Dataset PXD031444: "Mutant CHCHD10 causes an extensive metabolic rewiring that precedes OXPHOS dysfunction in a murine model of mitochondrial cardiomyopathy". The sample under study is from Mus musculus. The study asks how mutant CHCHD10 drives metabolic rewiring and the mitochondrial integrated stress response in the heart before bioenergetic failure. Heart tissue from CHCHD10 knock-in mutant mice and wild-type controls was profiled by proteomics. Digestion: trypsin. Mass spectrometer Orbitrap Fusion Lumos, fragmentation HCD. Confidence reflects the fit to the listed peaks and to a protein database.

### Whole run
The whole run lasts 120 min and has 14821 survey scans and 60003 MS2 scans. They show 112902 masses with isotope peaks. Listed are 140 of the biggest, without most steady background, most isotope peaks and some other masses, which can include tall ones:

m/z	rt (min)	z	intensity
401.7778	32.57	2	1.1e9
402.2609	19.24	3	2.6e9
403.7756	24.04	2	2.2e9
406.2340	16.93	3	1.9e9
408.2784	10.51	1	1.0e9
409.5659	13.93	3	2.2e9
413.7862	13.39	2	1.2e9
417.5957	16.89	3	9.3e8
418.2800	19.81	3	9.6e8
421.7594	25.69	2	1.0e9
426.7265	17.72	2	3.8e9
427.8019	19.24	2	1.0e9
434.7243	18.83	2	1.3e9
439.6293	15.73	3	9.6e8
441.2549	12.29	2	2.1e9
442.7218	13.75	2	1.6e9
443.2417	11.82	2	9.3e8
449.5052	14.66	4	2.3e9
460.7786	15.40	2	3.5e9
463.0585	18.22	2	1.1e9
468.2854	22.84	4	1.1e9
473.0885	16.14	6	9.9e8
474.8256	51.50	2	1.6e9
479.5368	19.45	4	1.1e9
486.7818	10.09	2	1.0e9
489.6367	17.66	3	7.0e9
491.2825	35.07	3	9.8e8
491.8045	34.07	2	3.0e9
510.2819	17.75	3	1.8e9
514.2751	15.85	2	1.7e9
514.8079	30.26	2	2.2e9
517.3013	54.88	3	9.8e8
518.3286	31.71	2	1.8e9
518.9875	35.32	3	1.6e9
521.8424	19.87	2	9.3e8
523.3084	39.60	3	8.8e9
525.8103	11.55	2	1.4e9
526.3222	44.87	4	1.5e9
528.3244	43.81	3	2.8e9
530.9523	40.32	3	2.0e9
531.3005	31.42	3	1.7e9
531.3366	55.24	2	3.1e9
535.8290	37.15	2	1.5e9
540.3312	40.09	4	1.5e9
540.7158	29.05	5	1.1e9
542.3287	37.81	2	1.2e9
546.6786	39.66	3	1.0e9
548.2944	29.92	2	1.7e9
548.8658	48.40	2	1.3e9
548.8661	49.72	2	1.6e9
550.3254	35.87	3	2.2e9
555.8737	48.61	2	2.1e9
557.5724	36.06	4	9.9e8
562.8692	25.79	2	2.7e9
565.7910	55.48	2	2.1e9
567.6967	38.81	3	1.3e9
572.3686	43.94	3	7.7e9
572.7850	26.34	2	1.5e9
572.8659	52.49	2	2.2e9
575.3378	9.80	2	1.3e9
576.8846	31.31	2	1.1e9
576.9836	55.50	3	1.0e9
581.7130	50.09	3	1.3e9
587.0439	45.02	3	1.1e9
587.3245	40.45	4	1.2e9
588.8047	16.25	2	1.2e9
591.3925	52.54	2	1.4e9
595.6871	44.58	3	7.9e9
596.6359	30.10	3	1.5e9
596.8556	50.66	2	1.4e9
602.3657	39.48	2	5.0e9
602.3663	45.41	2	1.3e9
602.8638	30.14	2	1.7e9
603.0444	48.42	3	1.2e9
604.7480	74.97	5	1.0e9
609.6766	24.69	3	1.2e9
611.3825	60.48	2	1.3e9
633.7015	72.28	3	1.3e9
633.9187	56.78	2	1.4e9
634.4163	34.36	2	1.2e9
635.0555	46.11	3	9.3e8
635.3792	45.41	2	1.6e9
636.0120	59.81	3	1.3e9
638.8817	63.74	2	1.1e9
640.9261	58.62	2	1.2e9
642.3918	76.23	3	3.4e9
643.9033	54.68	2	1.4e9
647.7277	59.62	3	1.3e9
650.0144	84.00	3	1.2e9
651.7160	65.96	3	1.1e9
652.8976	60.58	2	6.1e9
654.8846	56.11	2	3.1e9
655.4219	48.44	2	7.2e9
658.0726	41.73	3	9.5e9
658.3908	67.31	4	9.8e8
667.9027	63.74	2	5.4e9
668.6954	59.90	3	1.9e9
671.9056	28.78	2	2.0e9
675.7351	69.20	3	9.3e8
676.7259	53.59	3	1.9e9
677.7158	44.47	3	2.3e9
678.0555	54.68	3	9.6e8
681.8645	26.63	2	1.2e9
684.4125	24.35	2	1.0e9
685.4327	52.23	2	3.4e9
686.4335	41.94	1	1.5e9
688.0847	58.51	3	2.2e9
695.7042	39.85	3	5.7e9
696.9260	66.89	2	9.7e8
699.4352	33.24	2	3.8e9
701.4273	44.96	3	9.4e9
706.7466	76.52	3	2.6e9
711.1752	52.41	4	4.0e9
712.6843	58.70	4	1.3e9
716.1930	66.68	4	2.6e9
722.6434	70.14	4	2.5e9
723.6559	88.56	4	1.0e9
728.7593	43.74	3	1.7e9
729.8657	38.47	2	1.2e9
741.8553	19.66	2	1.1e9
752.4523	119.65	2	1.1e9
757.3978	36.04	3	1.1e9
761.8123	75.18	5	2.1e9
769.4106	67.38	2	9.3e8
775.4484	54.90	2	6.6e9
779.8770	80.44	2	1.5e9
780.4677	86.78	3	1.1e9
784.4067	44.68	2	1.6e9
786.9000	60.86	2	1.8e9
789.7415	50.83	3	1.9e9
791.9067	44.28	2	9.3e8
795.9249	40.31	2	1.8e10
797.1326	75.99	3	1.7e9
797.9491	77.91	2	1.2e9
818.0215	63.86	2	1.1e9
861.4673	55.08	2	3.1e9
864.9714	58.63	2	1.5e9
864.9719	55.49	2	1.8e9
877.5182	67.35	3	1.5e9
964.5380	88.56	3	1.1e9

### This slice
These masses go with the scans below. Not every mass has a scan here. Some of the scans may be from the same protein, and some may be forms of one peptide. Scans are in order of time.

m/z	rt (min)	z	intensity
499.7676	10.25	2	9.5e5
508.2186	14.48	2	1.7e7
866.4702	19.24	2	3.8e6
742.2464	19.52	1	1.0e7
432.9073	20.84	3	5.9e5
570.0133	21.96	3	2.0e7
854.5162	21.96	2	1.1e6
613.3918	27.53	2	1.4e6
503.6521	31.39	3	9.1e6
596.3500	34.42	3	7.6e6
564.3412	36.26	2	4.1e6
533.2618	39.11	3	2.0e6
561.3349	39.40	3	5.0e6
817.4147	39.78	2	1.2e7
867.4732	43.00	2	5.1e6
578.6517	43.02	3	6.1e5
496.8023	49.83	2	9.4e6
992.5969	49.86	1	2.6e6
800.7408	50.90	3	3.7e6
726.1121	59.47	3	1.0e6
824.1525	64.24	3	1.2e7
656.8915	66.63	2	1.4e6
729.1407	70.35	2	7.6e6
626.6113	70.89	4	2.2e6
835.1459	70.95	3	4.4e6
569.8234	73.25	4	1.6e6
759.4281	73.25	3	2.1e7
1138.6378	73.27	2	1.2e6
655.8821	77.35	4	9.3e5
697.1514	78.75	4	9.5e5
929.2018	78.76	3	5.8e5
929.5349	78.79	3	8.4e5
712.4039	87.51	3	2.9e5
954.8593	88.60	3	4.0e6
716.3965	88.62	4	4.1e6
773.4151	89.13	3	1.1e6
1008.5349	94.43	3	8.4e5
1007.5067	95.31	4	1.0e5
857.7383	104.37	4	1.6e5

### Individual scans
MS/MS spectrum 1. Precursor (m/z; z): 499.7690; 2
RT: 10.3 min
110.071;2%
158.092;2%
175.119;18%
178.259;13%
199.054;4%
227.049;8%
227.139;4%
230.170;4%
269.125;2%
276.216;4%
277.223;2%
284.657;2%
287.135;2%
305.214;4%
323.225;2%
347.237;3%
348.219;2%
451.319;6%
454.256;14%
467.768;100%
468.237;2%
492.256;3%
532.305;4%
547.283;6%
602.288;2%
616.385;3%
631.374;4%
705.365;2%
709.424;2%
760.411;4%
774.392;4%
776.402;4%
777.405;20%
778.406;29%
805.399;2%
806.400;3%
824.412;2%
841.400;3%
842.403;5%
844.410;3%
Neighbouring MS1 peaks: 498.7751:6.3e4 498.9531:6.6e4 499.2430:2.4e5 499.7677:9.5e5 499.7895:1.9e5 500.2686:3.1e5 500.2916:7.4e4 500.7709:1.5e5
Assignment: no peptide assigned

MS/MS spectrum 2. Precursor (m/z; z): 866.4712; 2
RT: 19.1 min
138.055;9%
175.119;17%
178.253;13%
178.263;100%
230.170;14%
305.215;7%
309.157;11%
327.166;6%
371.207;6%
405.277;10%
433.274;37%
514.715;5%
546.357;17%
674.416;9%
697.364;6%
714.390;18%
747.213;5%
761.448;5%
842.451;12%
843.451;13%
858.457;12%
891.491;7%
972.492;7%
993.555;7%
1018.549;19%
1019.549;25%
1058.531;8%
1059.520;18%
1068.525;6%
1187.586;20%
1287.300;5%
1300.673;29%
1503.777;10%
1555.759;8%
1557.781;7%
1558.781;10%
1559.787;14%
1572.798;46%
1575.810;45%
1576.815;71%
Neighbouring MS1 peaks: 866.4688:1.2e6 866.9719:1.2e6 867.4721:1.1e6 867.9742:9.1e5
Assignment: [TMTpro]-QLQSEQPQTAAAR [0.99]
From: V-type proton ATPase subunit H (Atp6v1h, Q8BVE3)
Annotation: 175.119: y1; 714.390: y7; 842.451: y8; 1058.531: y10; 433.274: b1; 546.357: b2; 674.416: b3; 761.448: b4; 1018.549: b6; 371.207: y4-NH3; 697.364: y7-NH3; 405.277: a1; 309.157: internal PQT-H2O; 327.166: internal PQT; 305.215: cleaved tag; 843.451: y8 iso1

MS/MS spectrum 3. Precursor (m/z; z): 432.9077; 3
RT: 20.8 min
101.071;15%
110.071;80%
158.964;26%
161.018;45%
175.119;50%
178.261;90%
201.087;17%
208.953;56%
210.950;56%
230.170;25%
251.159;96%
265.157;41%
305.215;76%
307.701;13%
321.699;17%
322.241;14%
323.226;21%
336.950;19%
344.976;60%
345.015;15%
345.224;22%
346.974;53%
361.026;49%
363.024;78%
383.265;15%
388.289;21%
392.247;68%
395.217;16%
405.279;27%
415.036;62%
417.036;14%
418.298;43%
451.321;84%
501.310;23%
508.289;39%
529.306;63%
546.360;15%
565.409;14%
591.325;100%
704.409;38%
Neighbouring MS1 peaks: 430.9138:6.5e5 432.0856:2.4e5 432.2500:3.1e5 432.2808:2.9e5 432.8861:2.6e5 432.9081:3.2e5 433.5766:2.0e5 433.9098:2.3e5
Assignment: [TMTpro]-SHLM[Oxidation]YAVR [0.99]
From: TSC22 domain family protein 1 (Tsc22d1, P62500) (or a close relative)
Annotation: 175.119: y1; 345.224: y3; 508.289: y4; 392.247: b1; 529.306: b2; 265.157: b2++; 321.699: b3++; 395.217: b4++; 591.325: y5-CH4SO; 704.409: y6-CH4SO; 501.310: a2; 110.071: imm. H; 305.215: cleaved tag

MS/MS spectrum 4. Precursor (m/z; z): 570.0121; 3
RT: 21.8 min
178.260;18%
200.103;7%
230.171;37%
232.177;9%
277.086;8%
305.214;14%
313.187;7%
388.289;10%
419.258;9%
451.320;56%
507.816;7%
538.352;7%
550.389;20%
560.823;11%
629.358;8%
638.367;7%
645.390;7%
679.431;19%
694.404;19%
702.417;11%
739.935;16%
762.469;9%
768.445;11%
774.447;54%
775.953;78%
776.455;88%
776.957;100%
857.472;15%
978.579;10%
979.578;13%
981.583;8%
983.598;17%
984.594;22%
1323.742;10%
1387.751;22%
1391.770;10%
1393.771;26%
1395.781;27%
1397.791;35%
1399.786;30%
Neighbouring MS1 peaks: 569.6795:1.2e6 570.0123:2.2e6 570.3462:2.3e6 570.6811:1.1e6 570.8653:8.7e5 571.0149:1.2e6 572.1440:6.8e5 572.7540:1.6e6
Assignment: [TMTpro]-NK[TMTpro]YGGEK[TMTpro] [0.90]
From: Myomesin 2 (Myom2, Q14BI5)
Annotation: 451.320: y1; 694.404: y4; 857.472: y5; 645.390: y6++; 419.258: b1; 507.816: b3++; 629.358: b6++; 305.214: cleaved tag

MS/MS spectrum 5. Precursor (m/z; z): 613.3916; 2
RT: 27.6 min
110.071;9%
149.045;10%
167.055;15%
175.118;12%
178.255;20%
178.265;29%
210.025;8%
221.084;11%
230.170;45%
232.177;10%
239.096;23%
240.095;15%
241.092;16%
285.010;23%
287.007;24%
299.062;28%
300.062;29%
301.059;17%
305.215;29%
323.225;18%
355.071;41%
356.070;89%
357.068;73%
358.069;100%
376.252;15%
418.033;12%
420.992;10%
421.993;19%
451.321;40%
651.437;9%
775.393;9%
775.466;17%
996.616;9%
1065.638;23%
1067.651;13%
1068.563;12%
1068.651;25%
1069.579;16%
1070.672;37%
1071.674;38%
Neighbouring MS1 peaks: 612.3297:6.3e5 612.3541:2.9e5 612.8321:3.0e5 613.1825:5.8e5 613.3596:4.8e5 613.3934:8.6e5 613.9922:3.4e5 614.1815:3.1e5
Assignment: not identified

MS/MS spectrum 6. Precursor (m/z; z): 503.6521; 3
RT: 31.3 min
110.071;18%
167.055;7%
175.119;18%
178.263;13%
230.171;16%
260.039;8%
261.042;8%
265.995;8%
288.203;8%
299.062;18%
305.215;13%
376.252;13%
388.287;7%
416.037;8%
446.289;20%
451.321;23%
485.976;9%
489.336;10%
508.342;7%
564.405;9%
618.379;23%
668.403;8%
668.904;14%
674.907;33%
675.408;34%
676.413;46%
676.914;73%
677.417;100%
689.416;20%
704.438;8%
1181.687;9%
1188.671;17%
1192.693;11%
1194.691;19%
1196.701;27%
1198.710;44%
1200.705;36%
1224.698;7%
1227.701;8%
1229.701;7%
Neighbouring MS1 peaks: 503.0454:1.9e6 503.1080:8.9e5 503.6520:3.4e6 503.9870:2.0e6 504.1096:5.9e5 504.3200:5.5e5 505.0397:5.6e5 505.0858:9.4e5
Assignment: [TMTpro]-ALEAVNK[TMTpro]R [0.90]
From: Cytosolic 5'-nucleotidase 1A (Nt5c1a, A3KFX0)
Annotation: 175.119: y1; 446.289: y5++; 376.252: b1; 489.336: b2; 618.379: b3; 689.416: b4; 704.438: y3-NH3; 305.215: cleaved tag

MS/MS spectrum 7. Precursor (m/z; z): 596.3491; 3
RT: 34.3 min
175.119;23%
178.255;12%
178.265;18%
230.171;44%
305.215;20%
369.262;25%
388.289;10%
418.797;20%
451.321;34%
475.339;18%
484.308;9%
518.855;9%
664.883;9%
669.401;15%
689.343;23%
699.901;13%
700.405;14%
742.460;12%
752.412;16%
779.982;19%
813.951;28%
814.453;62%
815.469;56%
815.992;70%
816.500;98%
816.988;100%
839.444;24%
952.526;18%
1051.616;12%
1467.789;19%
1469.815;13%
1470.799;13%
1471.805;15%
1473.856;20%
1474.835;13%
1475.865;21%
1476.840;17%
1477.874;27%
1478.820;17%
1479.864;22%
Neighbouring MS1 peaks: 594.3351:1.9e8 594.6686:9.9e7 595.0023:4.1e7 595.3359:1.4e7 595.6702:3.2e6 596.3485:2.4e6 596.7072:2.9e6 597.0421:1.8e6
Assignment: [TMTpro]-K[TMTpro]TEMTQAITR [0.90]
From: Tripartite motif-containing 55 (Trim55, G3X8Y1)
Annotation: 175.119: y1; 369.262: b1++; 484.308: b3++; 699.901: b7++; 305.215: cleaved tag; 700.405: b7++ iso1

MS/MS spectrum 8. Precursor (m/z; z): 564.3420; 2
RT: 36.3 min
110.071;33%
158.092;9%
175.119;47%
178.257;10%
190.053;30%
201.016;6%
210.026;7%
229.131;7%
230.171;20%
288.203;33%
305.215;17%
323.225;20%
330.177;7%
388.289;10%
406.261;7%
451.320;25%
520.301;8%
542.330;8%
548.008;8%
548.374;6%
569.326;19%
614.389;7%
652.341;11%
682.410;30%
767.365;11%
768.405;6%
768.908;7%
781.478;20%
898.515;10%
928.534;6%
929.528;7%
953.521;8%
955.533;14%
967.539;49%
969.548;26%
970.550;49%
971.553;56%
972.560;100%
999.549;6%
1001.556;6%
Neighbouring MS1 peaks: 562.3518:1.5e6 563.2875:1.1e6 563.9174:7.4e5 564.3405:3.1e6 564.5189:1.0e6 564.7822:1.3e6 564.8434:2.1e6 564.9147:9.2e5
Assignment: [TMTpro]-TYLVTAR [0.99]
From: Cytosolic 5'-nucleotidase 1A (Nt5c1a, A3KFX0) (or a close relative)
Annotation: 175.119: y1; 406.261: b1; 569.326: b2; 682.410: b3; 781.478: b4; 158.092: y1-NH3; 229.131: y2-NH3; 330.177: y3-NH3; 542.330: y5-NH3; 305.215: cleaved tag

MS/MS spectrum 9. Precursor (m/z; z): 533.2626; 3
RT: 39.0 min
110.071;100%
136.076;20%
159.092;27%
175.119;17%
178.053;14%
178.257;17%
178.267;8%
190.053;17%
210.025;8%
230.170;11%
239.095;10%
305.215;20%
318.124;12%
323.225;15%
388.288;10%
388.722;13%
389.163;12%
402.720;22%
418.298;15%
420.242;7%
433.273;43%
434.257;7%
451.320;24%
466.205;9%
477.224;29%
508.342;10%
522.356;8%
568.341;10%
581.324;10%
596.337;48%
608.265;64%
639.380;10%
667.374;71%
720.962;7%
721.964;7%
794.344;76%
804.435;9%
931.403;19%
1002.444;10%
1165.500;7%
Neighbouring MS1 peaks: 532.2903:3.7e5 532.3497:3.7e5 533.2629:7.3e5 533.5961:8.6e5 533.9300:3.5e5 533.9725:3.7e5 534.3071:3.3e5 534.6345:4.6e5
Assignment: [TMTpro]-QYAHWMAAC[Carbamidomethyl]R [0.99]
From: Fermitin family homolog 2 (Fermt2, Q8CIB5)
Annotation: 175.119: y1; 477.224: y4; 608.265: y5; 794.344: y6; 931.403: y7; 466.205: y7++; 1002.444: y8; 1165.500: y9; 433.273: b1; 596.337: b2; 667.374: b3; 804.435: b4; 402.720: b4++; 318.124: y2-NH3; 389.163: y3-NH3; 568.341: a2; 639.380: a3; 110.071: imm. H; 136.076: imm. Y; 159.092: imm. W; 305.215: cleaved tag

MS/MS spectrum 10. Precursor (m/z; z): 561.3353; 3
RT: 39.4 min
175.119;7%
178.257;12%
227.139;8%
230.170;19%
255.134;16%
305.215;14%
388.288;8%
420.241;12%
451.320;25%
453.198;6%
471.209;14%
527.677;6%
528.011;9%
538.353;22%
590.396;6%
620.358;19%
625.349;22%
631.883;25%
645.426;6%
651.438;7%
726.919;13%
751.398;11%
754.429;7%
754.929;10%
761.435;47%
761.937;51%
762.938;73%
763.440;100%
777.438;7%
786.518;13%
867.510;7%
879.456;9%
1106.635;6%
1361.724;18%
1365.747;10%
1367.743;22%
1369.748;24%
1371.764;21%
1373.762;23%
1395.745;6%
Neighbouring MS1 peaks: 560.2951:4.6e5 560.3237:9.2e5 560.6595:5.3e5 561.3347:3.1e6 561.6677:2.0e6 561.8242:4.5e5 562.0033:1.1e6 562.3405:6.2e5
Assignment: [TMTpro]-DSLMQPVRK[TMTpro] [0.99]
From: Vacuolar protein sorting-associated protein 4A (Vps4a, Q8VEJ9)
Annotation: 451.320: y1; 631.883: y8++; 420.241: b1; 620.358: b3; 751.398: b4; 879.456: b5; 590.396: y2-NH3; 786.518: y4-NH3; 305.215: cleaved tag

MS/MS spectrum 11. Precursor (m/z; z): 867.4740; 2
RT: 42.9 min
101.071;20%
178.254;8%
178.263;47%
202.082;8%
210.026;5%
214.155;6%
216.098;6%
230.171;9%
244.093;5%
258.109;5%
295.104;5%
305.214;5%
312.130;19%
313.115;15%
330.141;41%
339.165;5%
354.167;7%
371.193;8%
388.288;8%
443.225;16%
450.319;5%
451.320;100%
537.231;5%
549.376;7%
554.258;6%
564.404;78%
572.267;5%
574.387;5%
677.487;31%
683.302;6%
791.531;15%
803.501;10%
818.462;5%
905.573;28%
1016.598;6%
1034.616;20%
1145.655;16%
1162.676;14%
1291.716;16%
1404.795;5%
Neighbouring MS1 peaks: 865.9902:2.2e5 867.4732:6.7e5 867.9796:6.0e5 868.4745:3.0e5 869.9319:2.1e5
Assignment: NSQLEQENNLLK[TMTpro] [0.99]
From: TSC22 domain family protein 1 (Tsc22d1, P62500)
Annotation: 451.320: y1; 564.404: y2; 677.487: y3; 791.531: y4; 905.573: y5; 1034.616: y6; 1162.676: y7; 1291.716: y8; 1404.795: y9; 202.082: b2; 330.141: b3; 443.225: b4; 572.267: b5; 1016.598: y6-H2O; 1145.655: y7-NH3; 312.130: b3-H2O; 313.115: b3-NH3; 554.258: b5-H2O; 683.302: b6-NH3; 216.098: internal SQ; 244.093: internal EN; 258.109: internal EQ; 371.193: internal QLE; 101.071: imm. Q; 305.214: cleaved tag

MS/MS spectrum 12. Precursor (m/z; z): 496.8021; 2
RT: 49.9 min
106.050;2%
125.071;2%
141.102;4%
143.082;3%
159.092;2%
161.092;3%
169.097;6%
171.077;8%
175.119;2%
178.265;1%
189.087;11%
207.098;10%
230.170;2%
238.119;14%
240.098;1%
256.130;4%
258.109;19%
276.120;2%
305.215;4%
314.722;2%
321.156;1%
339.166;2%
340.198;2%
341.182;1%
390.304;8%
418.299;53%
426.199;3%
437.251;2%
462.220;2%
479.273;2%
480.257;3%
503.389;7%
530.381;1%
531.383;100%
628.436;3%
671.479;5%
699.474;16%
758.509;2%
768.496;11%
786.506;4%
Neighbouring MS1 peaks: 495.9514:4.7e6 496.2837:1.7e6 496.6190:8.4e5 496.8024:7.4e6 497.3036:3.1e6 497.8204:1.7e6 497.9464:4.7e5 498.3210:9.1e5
Assignment: [TMTpro]-LIPASTS [0.99]
From: Myomesin 2 (Myom2, Q14BI5)
Annotation: 106.050: y1; 207.098: y2; 462.220: y5; 418.299: b1; 531.383: b2; 628.436: b3; 699.474: b4; 786.506: b5; 189.087: y2-H2O; 276.120: y3-H2O; 768.496: b5-H2O; 390.304: a1; 503.389: a2; 671.479: a4; 758.509: a5; 141.102: internal PA-CO; 169.097: internal PA; 238.119: internal PAS-H2O; 256.130: internal PAS; 305.215: cleaved tag

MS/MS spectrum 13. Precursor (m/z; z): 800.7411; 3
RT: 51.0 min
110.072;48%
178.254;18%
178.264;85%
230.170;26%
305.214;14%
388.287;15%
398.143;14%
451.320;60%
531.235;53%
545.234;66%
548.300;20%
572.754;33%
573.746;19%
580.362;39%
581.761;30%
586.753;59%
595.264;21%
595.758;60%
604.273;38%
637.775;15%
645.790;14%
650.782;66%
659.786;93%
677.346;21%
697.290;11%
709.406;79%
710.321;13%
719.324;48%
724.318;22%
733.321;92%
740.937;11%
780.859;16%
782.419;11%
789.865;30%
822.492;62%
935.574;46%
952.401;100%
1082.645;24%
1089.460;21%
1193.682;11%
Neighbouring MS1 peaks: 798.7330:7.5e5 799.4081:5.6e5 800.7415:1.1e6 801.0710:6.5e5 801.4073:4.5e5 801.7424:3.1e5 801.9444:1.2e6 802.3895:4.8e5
Assignment: [TMTpro]-NEEC[Carbamidomethyl]DHTQFLIEEK[TMTpro] [0.99]
From: Guanylate cyclase soluble subunit beta-1 (Gucy1b1, O54865)
Annotation: 451.320: y1; 580.362: y2; 709.406: y3; 822.492: y4; 935.574: y5; 1082.645: y6; 782.419: y10++; 548.300: b2; 677.346: b3; 952.401: b5; 1089.460: b6; 545.234: b6++; 595.758: b7++; 659.786: b8++; 733.321: b9++; 789.865: b10++; 1193.682: y7-NH3; 586.753: b7-H2O++; 650.782: b8-H2O++; 724.318: b9-H2O++; 780.859: b10-H2O++; 110.072: imm. H; 305.214: cleaved tag

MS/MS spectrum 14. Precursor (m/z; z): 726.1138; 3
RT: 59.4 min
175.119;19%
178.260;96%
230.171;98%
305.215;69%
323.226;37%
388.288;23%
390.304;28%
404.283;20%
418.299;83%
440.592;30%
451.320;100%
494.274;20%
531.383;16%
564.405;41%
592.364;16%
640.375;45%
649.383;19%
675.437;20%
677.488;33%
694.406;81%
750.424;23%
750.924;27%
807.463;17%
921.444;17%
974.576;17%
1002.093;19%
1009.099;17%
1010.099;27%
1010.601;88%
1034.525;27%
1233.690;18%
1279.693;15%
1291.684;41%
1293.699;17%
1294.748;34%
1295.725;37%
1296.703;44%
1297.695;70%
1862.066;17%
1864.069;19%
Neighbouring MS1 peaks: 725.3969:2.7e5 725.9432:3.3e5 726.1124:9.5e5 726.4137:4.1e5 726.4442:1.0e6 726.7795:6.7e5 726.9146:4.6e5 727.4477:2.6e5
Assignment: [TMTpro]-LNEK[TMTpro]NYELLK[TMTpro] [0.90]
From: V-type proton ATPase subunit H (Atp6v1h, Q8BVE3)
Annotation: 451.320: y1; 564.405: y2; 677.488: y3; 418.299: b1; 750.424: b7++; 390.304: a1; 305.215: cleaved tag; 750.924: b7++ iso1

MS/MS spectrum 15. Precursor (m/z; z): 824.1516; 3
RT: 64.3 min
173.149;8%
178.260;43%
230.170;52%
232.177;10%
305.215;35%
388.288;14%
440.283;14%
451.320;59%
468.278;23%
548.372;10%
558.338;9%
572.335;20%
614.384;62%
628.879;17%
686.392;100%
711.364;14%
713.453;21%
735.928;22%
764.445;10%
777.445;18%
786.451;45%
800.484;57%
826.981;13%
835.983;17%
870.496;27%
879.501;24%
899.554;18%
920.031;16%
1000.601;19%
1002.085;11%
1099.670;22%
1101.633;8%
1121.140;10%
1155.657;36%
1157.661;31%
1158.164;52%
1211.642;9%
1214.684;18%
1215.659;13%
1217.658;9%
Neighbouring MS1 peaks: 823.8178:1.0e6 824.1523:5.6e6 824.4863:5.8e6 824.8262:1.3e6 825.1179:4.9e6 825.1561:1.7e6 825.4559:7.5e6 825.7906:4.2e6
Assignment: [TMTpro]-YGGEK[TMTpro]IDVTVSVYK[TMTpro] [0.99]
From: Myomesin 2 (Myom2, Q14BI5)
Annotation: 451.320: y1; 614.384: y2; 713.453: y3; 800.484: y4; 899.554: y5; 1000.601: y6; 1099.670: y7; 1002.085: y13++; 468.278: b1; 711.364: b4; 572.335: b5++; 628.879: b6++; 686.392: b7++; 735.928: b8++; 786.451: b9++; 835.983: b10++; 879.501: b11++; 777.445: b9-H2O++; 826.981: b10-H2O++; 870.496: b11-H2O++; 920.031: b12-H2O++; 440.283: a1; 305.215: cleaved tag

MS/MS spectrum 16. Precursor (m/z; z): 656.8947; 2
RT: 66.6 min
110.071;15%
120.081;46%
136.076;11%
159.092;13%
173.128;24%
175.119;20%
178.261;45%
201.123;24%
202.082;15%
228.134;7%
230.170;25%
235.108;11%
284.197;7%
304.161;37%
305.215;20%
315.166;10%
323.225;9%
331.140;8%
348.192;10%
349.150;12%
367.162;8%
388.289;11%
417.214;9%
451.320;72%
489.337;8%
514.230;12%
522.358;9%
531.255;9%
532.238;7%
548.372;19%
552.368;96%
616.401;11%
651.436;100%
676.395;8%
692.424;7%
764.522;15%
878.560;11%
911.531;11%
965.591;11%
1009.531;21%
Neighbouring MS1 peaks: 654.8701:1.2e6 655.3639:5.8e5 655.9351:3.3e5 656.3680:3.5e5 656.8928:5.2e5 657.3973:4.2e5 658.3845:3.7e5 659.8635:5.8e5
Assignment: SLFSNIVTK[TMTpro] [0.99]
From: Bifunctional purine biosynthesis protein ATIC (Atic, Q9CWJ9)
Annotation: 451.320: y1; 552.368: y2; 651.436: y3; 764.522: y4; 878.560: y5; 965.591: y6; 201.123: b2; 348.192: b3; 417.214: b4-H2O; 531.255: b5-H2O; 532.238: b5-NH3; 173.128: a2; 202.082: internal SN; 228.134: internal NI; 235.108: internal FS; 315.166: internal SNI; 331.140: internal FSN-H2O; 349.150: internal FSN; 120.081: imm. F; 305.215: cleaved tag

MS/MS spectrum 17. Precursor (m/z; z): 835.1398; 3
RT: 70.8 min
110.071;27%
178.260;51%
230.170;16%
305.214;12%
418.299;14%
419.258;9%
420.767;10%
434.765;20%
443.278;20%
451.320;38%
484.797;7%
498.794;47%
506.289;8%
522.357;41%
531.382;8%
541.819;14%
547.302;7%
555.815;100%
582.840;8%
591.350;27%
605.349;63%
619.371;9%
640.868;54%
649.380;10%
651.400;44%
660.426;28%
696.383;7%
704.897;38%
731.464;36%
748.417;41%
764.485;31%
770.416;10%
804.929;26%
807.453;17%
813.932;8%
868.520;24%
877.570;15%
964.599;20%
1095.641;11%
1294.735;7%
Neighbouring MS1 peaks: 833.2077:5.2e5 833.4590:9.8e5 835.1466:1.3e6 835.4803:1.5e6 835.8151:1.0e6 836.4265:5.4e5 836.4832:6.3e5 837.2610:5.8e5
Assignment: [TMTpro]-ILEAHQNVAQMSLIEAK[TMTpro] [0.90]
From: Fermitin family homolog 2 (Fermt2, Q8CIB5)
Annotation: 451.320: y1; 522.357: y2; 651.400: y3; 764.485: y4; 877.570: y5; 964.599: y6; 1095.641: y7; 1294.735: y9; 418.299: b1; 531.382: b2; 660.426: b3; 731.464: b4; 868.520: b5; 434.765: b5++; 498.794: b6++; 555.815: b7++; 605.349: b8++; 640.868: b9++; 704.897: b10++; 770.416: b11++; 813.932: b12++; 547.302: b7-NH3++; 696.383: b10-NH3++; 804.929: b12-H2O++; 110.071: imm. H; 305.214: cleaved tag

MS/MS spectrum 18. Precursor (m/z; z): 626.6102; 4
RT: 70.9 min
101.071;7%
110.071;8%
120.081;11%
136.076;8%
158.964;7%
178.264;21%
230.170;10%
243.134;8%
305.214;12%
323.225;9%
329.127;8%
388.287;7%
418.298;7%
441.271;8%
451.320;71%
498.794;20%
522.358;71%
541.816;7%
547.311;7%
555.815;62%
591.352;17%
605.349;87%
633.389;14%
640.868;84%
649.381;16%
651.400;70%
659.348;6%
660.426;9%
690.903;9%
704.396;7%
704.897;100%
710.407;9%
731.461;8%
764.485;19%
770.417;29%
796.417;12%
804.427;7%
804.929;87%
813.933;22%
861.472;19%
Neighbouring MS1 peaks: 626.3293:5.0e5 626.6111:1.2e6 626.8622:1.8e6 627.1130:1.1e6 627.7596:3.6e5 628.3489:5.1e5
The same neutral mass as scan 17, in a different charge state and at about the same time. Recurring here: that scan's b9++, b10++, b11++, b12++, y1, y2, y3 and y4.
Assignment: [TMTpro]-ILEAHQNVAQMSLIEAK[TMTpro] [0.99]
From: Fermitin family homolog 2 (Fermt2, Q8CIB5)
Annotation: 451.320: y1; 522.358: y2; 651.400: y3; 764.485: y4; 418.298: b1; 660.426: b3; 731.461: b4; 498.794: b6++; 555.815: b7++; 605.349: b8++; 640.868: b9++; 704.897: b10++; 770.417: b11++; 813.933: b12++; 633.389: y3-H2O; 804.929: b12-H2O++; 861.472: b13-H2O++; 243.134: internal LE; 101.071: imm. Q; 110.071: imm. H; 305.214: cleaved tag

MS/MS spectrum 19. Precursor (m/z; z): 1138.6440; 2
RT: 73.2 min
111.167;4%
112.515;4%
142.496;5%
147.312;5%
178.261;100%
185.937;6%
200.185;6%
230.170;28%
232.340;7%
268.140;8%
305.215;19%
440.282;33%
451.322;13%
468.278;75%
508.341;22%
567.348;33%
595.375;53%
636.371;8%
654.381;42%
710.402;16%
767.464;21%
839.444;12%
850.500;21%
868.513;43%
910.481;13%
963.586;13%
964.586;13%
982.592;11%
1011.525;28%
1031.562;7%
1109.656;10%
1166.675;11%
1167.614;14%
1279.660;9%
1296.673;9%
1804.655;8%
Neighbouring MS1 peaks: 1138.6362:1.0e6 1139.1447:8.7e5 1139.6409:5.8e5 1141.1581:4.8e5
Assignment: [TMTpro]-YVSLTIQGVTAEDSGK[TMTpro] [0.90]
From: Myomesin 2 (Myom2, Q14BI5)
Annotation: 451.322: y1; 508.341: y2; 595.375: y3; 710.402: y4; 839.444: y5; 910.481: y6; 1011.525: y7; 1167.614: y9; 468.278: b1; 567.348: b2; 654.381: b3; 767.464: b4; 868.513: b5; 1109.656: b7; 1166.675: b8; 636.371: b3-H2O; 850.500: b5-H2O; 963.586: b6-H2O; 440.282: a1; 305.215: cleaved tag; 964.586: b6-H2O iso1

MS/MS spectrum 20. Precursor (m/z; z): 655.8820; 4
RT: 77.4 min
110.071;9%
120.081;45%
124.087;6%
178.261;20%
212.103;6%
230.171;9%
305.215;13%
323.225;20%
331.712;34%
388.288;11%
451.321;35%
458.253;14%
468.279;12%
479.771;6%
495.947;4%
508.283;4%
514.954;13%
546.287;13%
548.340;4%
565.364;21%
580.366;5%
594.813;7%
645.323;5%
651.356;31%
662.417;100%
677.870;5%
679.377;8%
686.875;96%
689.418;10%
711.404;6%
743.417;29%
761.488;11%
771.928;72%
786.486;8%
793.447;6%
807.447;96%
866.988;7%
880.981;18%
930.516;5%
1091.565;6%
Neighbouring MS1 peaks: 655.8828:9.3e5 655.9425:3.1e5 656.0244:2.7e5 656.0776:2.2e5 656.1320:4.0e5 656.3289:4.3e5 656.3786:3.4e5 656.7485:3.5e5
Assignment: [TMTpro]-RSPESTEPLALGAFVVPNK[TMTpro] [0.99]
From: Nuclease EXOG, mitochondrial (Exog, Q8C163)
Annotation: 451.321: y1; 565.364: y2; 662.417: y3; 331.712: y3++; 761.488: y4; 1091.565: b7; 546.287: b7++; 594.813: b8++; 651.356: b9++; 686.875: b10++; 743.417: b11++; 771.928: b12++; 807.447: b13++; 880.981: b14++; 930.516: b15++; 677.870: b10-H2O++; 212.103: internal PN; 120.081: imm. F; 305.215: cleaved tag

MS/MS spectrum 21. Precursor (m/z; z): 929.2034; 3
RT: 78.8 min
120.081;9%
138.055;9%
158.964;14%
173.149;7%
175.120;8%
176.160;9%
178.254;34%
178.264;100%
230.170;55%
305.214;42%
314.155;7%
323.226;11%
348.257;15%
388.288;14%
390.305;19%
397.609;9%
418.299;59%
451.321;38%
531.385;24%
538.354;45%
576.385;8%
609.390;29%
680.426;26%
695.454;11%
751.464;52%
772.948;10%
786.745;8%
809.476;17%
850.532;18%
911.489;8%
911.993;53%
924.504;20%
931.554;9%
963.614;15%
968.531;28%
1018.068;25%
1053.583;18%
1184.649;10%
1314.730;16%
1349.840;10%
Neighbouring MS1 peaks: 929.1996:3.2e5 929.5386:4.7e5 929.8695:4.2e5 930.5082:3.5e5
Assignment: [TMTpro]-IIYDDSK[TMTpro]TYDLVAAASK[TMTpro] [0.99]
From: Guanylate cyclase soluble subunit beta-1 (Gucy1b1, O54865)
Annotation: 451.321: y1; 538.354: y2; 609.390: y3; 680.426: y4; 751.464: y5; 850.532: y6; 963.614: y7; 931.554: y12++; 1184.649: y16++; 418.299: b1; 531.385: b2; 809.476: b4; 924.504: b5; 772.948: b8++; 911.993: b10++; 968.531: b11++; 1018.068: b12++; 1053.583: b13++; 390.305: a1; 305.214: cleaved tag

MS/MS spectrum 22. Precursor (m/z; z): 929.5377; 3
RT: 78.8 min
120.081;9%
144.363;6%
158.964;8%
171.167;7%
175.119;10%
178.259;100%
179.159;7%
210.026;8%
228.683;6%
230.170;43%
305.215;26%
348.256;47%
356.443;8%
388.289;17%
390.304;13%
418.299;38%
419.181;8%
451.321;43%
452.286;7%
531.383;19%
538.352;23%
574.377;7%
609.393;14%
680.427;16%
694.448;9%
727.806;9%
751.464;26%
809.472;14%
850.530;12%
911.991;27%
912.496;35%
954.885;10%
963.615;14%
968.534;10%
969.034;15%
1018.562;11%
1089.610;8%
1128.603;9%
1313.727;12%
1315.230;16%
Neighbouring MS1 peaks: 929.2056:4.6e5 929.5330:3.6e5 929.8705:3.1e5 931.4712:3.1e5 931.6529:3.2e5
Assignment: [TMTpro]-IIYDDSK[TMTpro]TYDLVAAASK[TMTpro] isolated at M+1 [0.99]
From: Guanylate cyclase soluble subunit beta-1 (Gucy1b1, O54865)
Annotation: 451.321: y1; 538.352: y2; 609.393: y3; 680.427: y4; 751.464: y5; 850.530: y6; 963.615: y7; 418.299: b1; 531.383: b2; 694.448: b3; 809.472: b4; 911.991: b10++; 968.534: b11++; 390.304: a1; 305.215: cleaved tag; 912.496: b10++ iso1; 969.034: b11++ iso1

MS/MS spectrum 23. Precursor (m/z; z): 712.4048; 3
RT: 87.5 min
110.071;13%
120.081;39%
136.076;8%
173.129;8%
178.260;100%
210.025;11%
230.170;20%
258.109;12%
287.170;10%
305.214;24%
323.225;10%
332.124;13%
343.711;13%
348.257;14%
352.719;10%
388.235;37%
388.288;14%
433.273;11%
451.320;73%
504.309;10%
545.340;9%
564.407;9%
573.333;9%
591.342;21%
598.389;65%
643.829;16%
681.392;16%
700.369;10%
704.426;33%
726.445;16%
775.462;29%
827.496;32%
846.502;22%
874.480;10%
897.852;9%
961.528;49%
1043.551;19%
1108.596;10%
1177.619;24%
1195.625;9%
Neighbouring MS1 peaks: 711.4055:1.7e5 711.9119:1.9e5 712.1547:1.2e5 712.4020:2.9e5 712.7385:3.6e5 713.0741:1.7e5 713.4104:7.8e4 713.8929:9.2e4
Assignment: [TMTpro]-QASLAADFSITQFK[TMTpro] [0.99]
From: Probable phospholipid-transporting ATPase IIA (Atp9a, O70228)
Annotation: 451.320: y1; 598.389: y2; 726.445: y3; 827.496: y4; 433.273: b1; 504.309: b2; 591.342: b3; 704.426: b4; 775.462: b5; 846.502: b6; 961.528: b7; 1108.596: b8; 1195.625: b9; 573.333: b3-H2O; 1177.619: b9-H2O; 258.109: internal AAD; 120.081: imm. F; 305.214: cleaved tag

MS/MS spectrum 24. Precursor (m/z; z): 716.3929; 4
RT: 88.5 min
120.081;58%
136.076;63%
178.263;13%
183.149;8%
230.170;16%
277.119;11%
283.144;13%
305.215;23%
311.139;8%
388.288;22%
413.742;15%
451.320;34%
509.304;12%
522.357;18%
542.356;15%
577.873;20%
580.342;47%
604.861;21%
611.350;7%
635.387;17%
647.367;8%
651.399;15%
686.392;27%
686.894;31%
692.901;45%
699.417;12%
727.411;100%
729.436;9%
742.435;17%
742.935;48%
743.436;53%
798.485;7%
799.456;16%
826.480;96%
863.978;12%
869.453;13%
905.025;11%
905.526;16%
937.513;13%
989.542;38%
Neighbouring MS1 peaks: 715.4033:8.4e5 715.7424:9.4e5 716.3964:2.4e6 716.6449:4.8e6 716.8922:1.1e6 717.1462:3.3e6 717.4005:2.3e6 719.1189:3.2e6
Assignment: [TMTpro]-GFAFVYFENVDDAK[TMTpro]EAK[TMTpro] [0.99]
From: Transformer-2 protein homolog beta (Tra2b, P62996)
Annotation: 451.320: y1; 522.357: y2; 651.399: y3; 542.356: y4++; 577.873: y5++; 635.387: y6++; 692.901: y7++; 742.435: y8++; 799.456: y9++; 863.978: y10++; 937.513: y11++; 509.304: b2; 580.342: b3; 727.411: b4; 826.480: b5; 989.542: b6; 699.417: a4; 798.485: a5; 277.119: internal FE; 283.144: internal YF-CO; 311.139: internal YF; 120.081: imm. F; 136.076: imm. Y; 305.215: cleaved tag

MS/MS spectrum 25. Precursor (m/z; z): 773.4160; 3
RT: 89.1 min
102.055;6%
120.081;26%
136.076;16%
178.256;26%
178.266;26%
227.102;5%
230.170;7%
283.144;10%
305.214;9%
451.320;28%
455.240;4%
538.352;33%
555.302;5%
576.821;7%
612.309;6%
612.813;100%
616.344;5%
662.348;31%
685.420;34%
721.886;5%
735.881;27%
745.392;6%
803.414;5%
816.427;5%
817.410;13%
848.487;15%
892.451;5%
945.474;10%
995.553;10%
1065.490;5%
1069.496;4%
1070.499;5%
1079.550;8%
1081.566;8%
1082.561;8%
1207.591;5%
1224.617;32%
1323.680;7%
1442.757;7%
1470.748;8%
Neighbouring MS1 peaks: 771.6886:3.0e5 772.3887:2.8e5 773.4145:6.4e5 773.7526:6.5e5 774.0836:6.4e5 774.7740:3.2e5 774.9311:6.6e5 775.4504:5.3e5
Assignment: [TMTpro]-GRDFELSDVFYFSK[TMTpro] [0.99]
From: Glycerol-3-phosphate acyltransferase 3 (Gpat3, Q8C0N2)
Annotation: 451.320: y1; 538.352: y2; 685.420: y3; 848.487: y4; 995.553: y5; 455.240: b5++; 555.302: b7++; 1224.617: b8; 612.813: b8++; 1323.680: b9; 662.348: b9++; 1470.748: b10; 735.881: b10++; 817.410: b11++; 892.451: b5-NH3; 1207.591: b8-NH3; 1442.757: a10; 102.055: imm. E; 120.081: imm. F; 136.076: imm. Y; 305.214: cleaved tag

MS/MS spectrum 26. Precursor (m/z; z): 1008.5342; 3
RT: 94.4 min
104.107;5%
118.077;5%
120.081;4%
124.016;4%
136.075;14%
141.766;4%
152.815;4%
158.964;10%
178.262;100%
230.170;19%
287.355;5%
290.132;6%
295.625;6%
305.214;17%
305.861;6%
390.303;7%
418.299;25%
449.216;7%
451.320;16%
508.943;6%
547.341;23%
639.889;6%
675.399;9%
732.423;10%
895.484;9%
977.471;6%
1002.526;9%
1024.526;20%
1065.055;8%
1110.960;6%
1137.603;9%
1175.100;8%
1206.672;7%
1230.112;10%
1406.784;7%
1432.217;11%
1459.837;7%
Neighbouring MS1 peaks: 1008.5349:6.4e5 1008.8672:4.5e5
Assignment: [TMTpro]-LEQGYEIMSNFTVNLNREEK[TMTpro] isolated at M+1 [0.95]
From: Tripartite motif-containing 55 (Trim55, G3X8Y1)
Annotation: 451.320: y1; 1206.672: y7; 1406.784: y9; 418.299: b1; 547.341: b2; 675.399: b3; 732.423: b4; 895.484: b5; 1024.526: b6; 1137.603: b7; 1230.112: y18-NH3++; 390.303: a1; 1002.526: prec-NH3+++; 120.081: imm. F; 136.075: imm. Y; 305.214: cleaved tag

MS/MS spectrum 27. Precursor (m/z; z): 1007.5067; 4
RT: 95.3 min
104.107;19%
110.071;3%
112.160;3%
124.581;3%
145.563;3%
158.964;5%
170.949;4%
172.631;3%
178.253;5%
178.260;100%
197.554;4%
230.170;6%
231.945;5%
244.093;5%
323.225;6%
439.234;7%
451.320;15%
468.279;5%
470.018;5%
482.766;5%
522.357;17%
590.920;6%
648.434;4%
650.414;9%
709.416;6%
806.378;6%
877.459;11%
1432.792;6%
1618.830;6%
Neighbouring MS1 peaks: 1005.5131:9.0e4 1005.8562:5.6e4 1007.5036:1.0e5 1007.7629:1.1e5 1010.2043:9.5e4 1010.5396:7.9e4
Assignment: no confident match

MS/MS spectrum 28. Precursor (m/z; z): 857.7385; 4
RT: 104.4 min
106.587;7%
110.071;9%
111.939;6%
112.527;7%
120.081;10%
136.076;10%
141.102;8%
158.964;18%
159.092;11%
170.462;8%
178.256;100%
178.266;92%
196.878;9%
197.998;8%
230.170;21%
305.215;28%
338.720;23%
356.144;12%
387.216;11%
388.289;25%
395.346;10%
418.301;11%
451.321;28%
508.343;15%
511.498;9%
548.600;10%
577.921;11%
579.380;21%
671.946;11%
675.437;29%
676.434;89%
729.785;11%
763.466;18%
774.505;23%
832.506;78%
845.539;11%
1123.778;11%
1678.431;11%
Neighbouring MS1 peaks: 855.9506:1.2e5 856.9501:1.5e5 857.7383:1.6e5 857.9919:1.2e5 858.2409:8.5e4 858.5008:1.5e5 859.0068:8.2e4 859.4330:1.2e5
Assignment: [TMTpro]-LGSLVAAEWK[TMTpro]PEEGFVELTSPAGK[TMTpro] [0.90]
From: tRNA-splicing endonuclease subunit Sen54 (Tsen54, Q8C2A2)
Annotation: 451.321: y1; 508.343: y2; 579.380: y3; 676.434: y4; 338.720: y4++; 763.466: y5; 418.301: b1; 675.437: b4; 774.505: b5; 845.539: b6; 832.506: b10++; 356.144: internal PEE; 120.081: imm. F; 159.092: imm. W; 305.215: cleaved tag

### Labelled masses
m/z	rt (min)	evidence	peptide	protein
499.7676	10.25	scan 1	unknown	-
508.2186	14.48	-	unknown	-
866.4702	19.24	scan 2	[TMTpro]-QLQSEQPQTAAAR	Atp6v1h
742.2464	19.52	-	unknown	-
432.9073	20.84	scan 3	[TMTpro]-SHLM[Oxidation]YAVR	Tsc22d1 (or a close relative)
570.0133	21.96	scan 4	[TMTpro]-NK[TMTpro]YGGEK[TMTpro]	Myom2
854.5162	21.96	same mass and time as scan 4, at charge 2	[TMTpro]-NK[TMTpro]YGGEK[TMTpro]	Myom2
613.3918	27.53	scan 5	unknown	-
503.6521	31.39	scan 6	[TMTpro]-ALEAVNK[TMTpro]R	Nt5c1a
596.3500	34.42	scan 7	[TMTpro]-K[TMTpro]TEMTQAITR	Trim55
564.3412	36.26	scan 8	[TMTpro]-TYLVTAR	Nt5c1a (or a close relative)
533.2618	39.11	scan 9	[TMTpro]-QYAHWMAAC[Carbamidomethyl]R	Fermt2
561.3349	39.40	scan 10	[TMTpro]-DSLMQPVRK[TMTpro]	Vps4a
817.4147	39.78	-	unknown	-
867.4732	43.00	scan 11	NSQLEQENNLLK[TMTpro]	Tsc22d1
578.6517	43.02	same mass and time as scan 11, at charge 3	NSQLEQENNLLK[TMTpro]	Tsc22d1
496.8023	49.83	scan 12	[TMTpro]-LIPASTS	Myom2
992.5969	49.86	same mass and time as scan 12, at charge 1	[TMTpro]-LIPASTS	Myom2
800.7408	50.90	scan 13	[TMTpro]-NEEC[Carbamidomethyl]DHTQFLIEEK[TMTpro]	Gucy1b1
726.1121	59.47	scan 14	[TMTpro]-LNEK[TMTpro]NYELLK[TMTpro]	Atp6v1h
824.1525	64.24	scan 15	[TMTpro]-YGGEK[TMTpro]IDVTVSVYK[TMTpro]	Myom2
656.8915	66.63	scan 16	SLFSNIVTK[TMTpro]	Atic
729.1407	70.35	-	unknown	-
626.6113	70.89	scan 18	[TMTpro]-ILEAHQNVAQMSLIEAK[TMTpro]	Fermt2
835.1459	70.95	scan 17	[TMTpro]-ILEAHQNVAQMSLIEAK[TMTpro]	Fermt2
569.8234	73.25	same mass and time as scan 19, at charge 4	[TMTpro]-YVSLTIQGVTAEDSGK[TMTpro]	Myom2
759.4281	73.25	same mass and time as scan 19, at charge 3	[TMTpro]-YVSLTIQGVTAEDSGK[TMTpro]	Myom2
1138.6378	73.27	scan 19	[TMTpro]-YVSLTIQGVTAEDSGK[TMTpro]	Myom2
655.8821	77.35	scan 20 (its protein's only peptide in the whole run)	[TMTpro]-RSPESTEPLALGAFVVPNK[TMTpro]	Exog (rests on one peptide)
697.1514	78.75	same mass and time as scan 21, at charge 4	[TMTpro]-IIYDDSK[TMTpro]TYDLVAAASK[TMTpro]	Gucy1b1
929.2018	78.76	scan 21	[TMTpro]-IIYDDSK[TMTpro]TYDLVAAASK[TMTpro]	Gucy1b1
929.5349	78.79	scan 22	[TMTpro]-IIYDDSK[TMTpro]TYDLVAAASK[TMTpro] isolated at M+1	Gucy1b1
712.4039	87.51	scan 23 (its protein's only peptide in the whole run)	[TMTpro]-QASLAADFSITQFK[TMTpro]	Atp9a (rests on one peptide)
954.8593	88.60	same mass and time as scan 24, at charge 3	[TMTpro]-GFAFVYFENVDDAK[TMTpro]EAK[TMTpro]	Tra2b
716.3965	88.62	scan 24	[TMTpro]-GFAFVYFENVDDAK[TMTpro]EAK[TMTpro]	Tra2b
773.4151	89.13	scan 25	[TMTpro]-GRDFELSDVFYFSK[TMTpro]	Gpat3
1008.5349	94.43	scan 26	[TMTpro]-LEQGYEIMSNFTVNLNREEK[TMTpro] isolated at M+1	Trim55
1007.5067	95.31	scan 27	unknown	-
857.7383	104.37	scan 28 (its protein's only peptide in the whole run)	[TMTpro]-LGSLVAAEWK[TMTpro]PEEGFVELTSPAGK[TMTpro]	Tsen54 (rests on one peptide)

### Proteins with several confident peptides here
- Scans 2 and 14: 2 peptides of V-type proton ATPase subunit H (Atp6v1h, Q8BVE3). These scans cover residues 383-392 and 470-482 of its 483 residues.
- Scans 3 and 11: 2 peptides of TSC22 domain family protein 1 (Tsc22d1, P62500). These scans cover residues 997-1004 and 1021-1032 of its 1077 residues. 1 of the peptides could also come from a close relative.
- Scans 4, 12, 15 and 19: 4 peptides of Myomesin 2 (Myom2, Q14BI5). These scans cover residues 1400-1415, 1422-1437 and 1455-1461 of its 1463 residues.
- Scans 6 and 8: 2 peptides of Cytosolic 5'-nucleotidase 1A (Nt5c1a, A3KFX0). These scans cover residues 99-106 and 274-280 of its 365 residues. 1 of the peptides could also come from a close relative.
- Scans 7 and 26: 2 peptides of Tripartite motif-containing 55 (Trim55, G3X8Y1). These scans cover residues 226-235 and 300-319 of its 545 residues.
- Scans 9, 17 and 18: 2 peptides of Fermitin family homolog 2 (Fermt2, Q8CIB5). These scans cover residues 463-472 and 539-555 of its 680 residues.
- Scans 13, 21 and 22: 2 peptides of Guanylate cyclase soluble subunit beta-1 (Gucy1b1, O54865). These scans cover residues 41-57 and 171-184 of its 620 residues.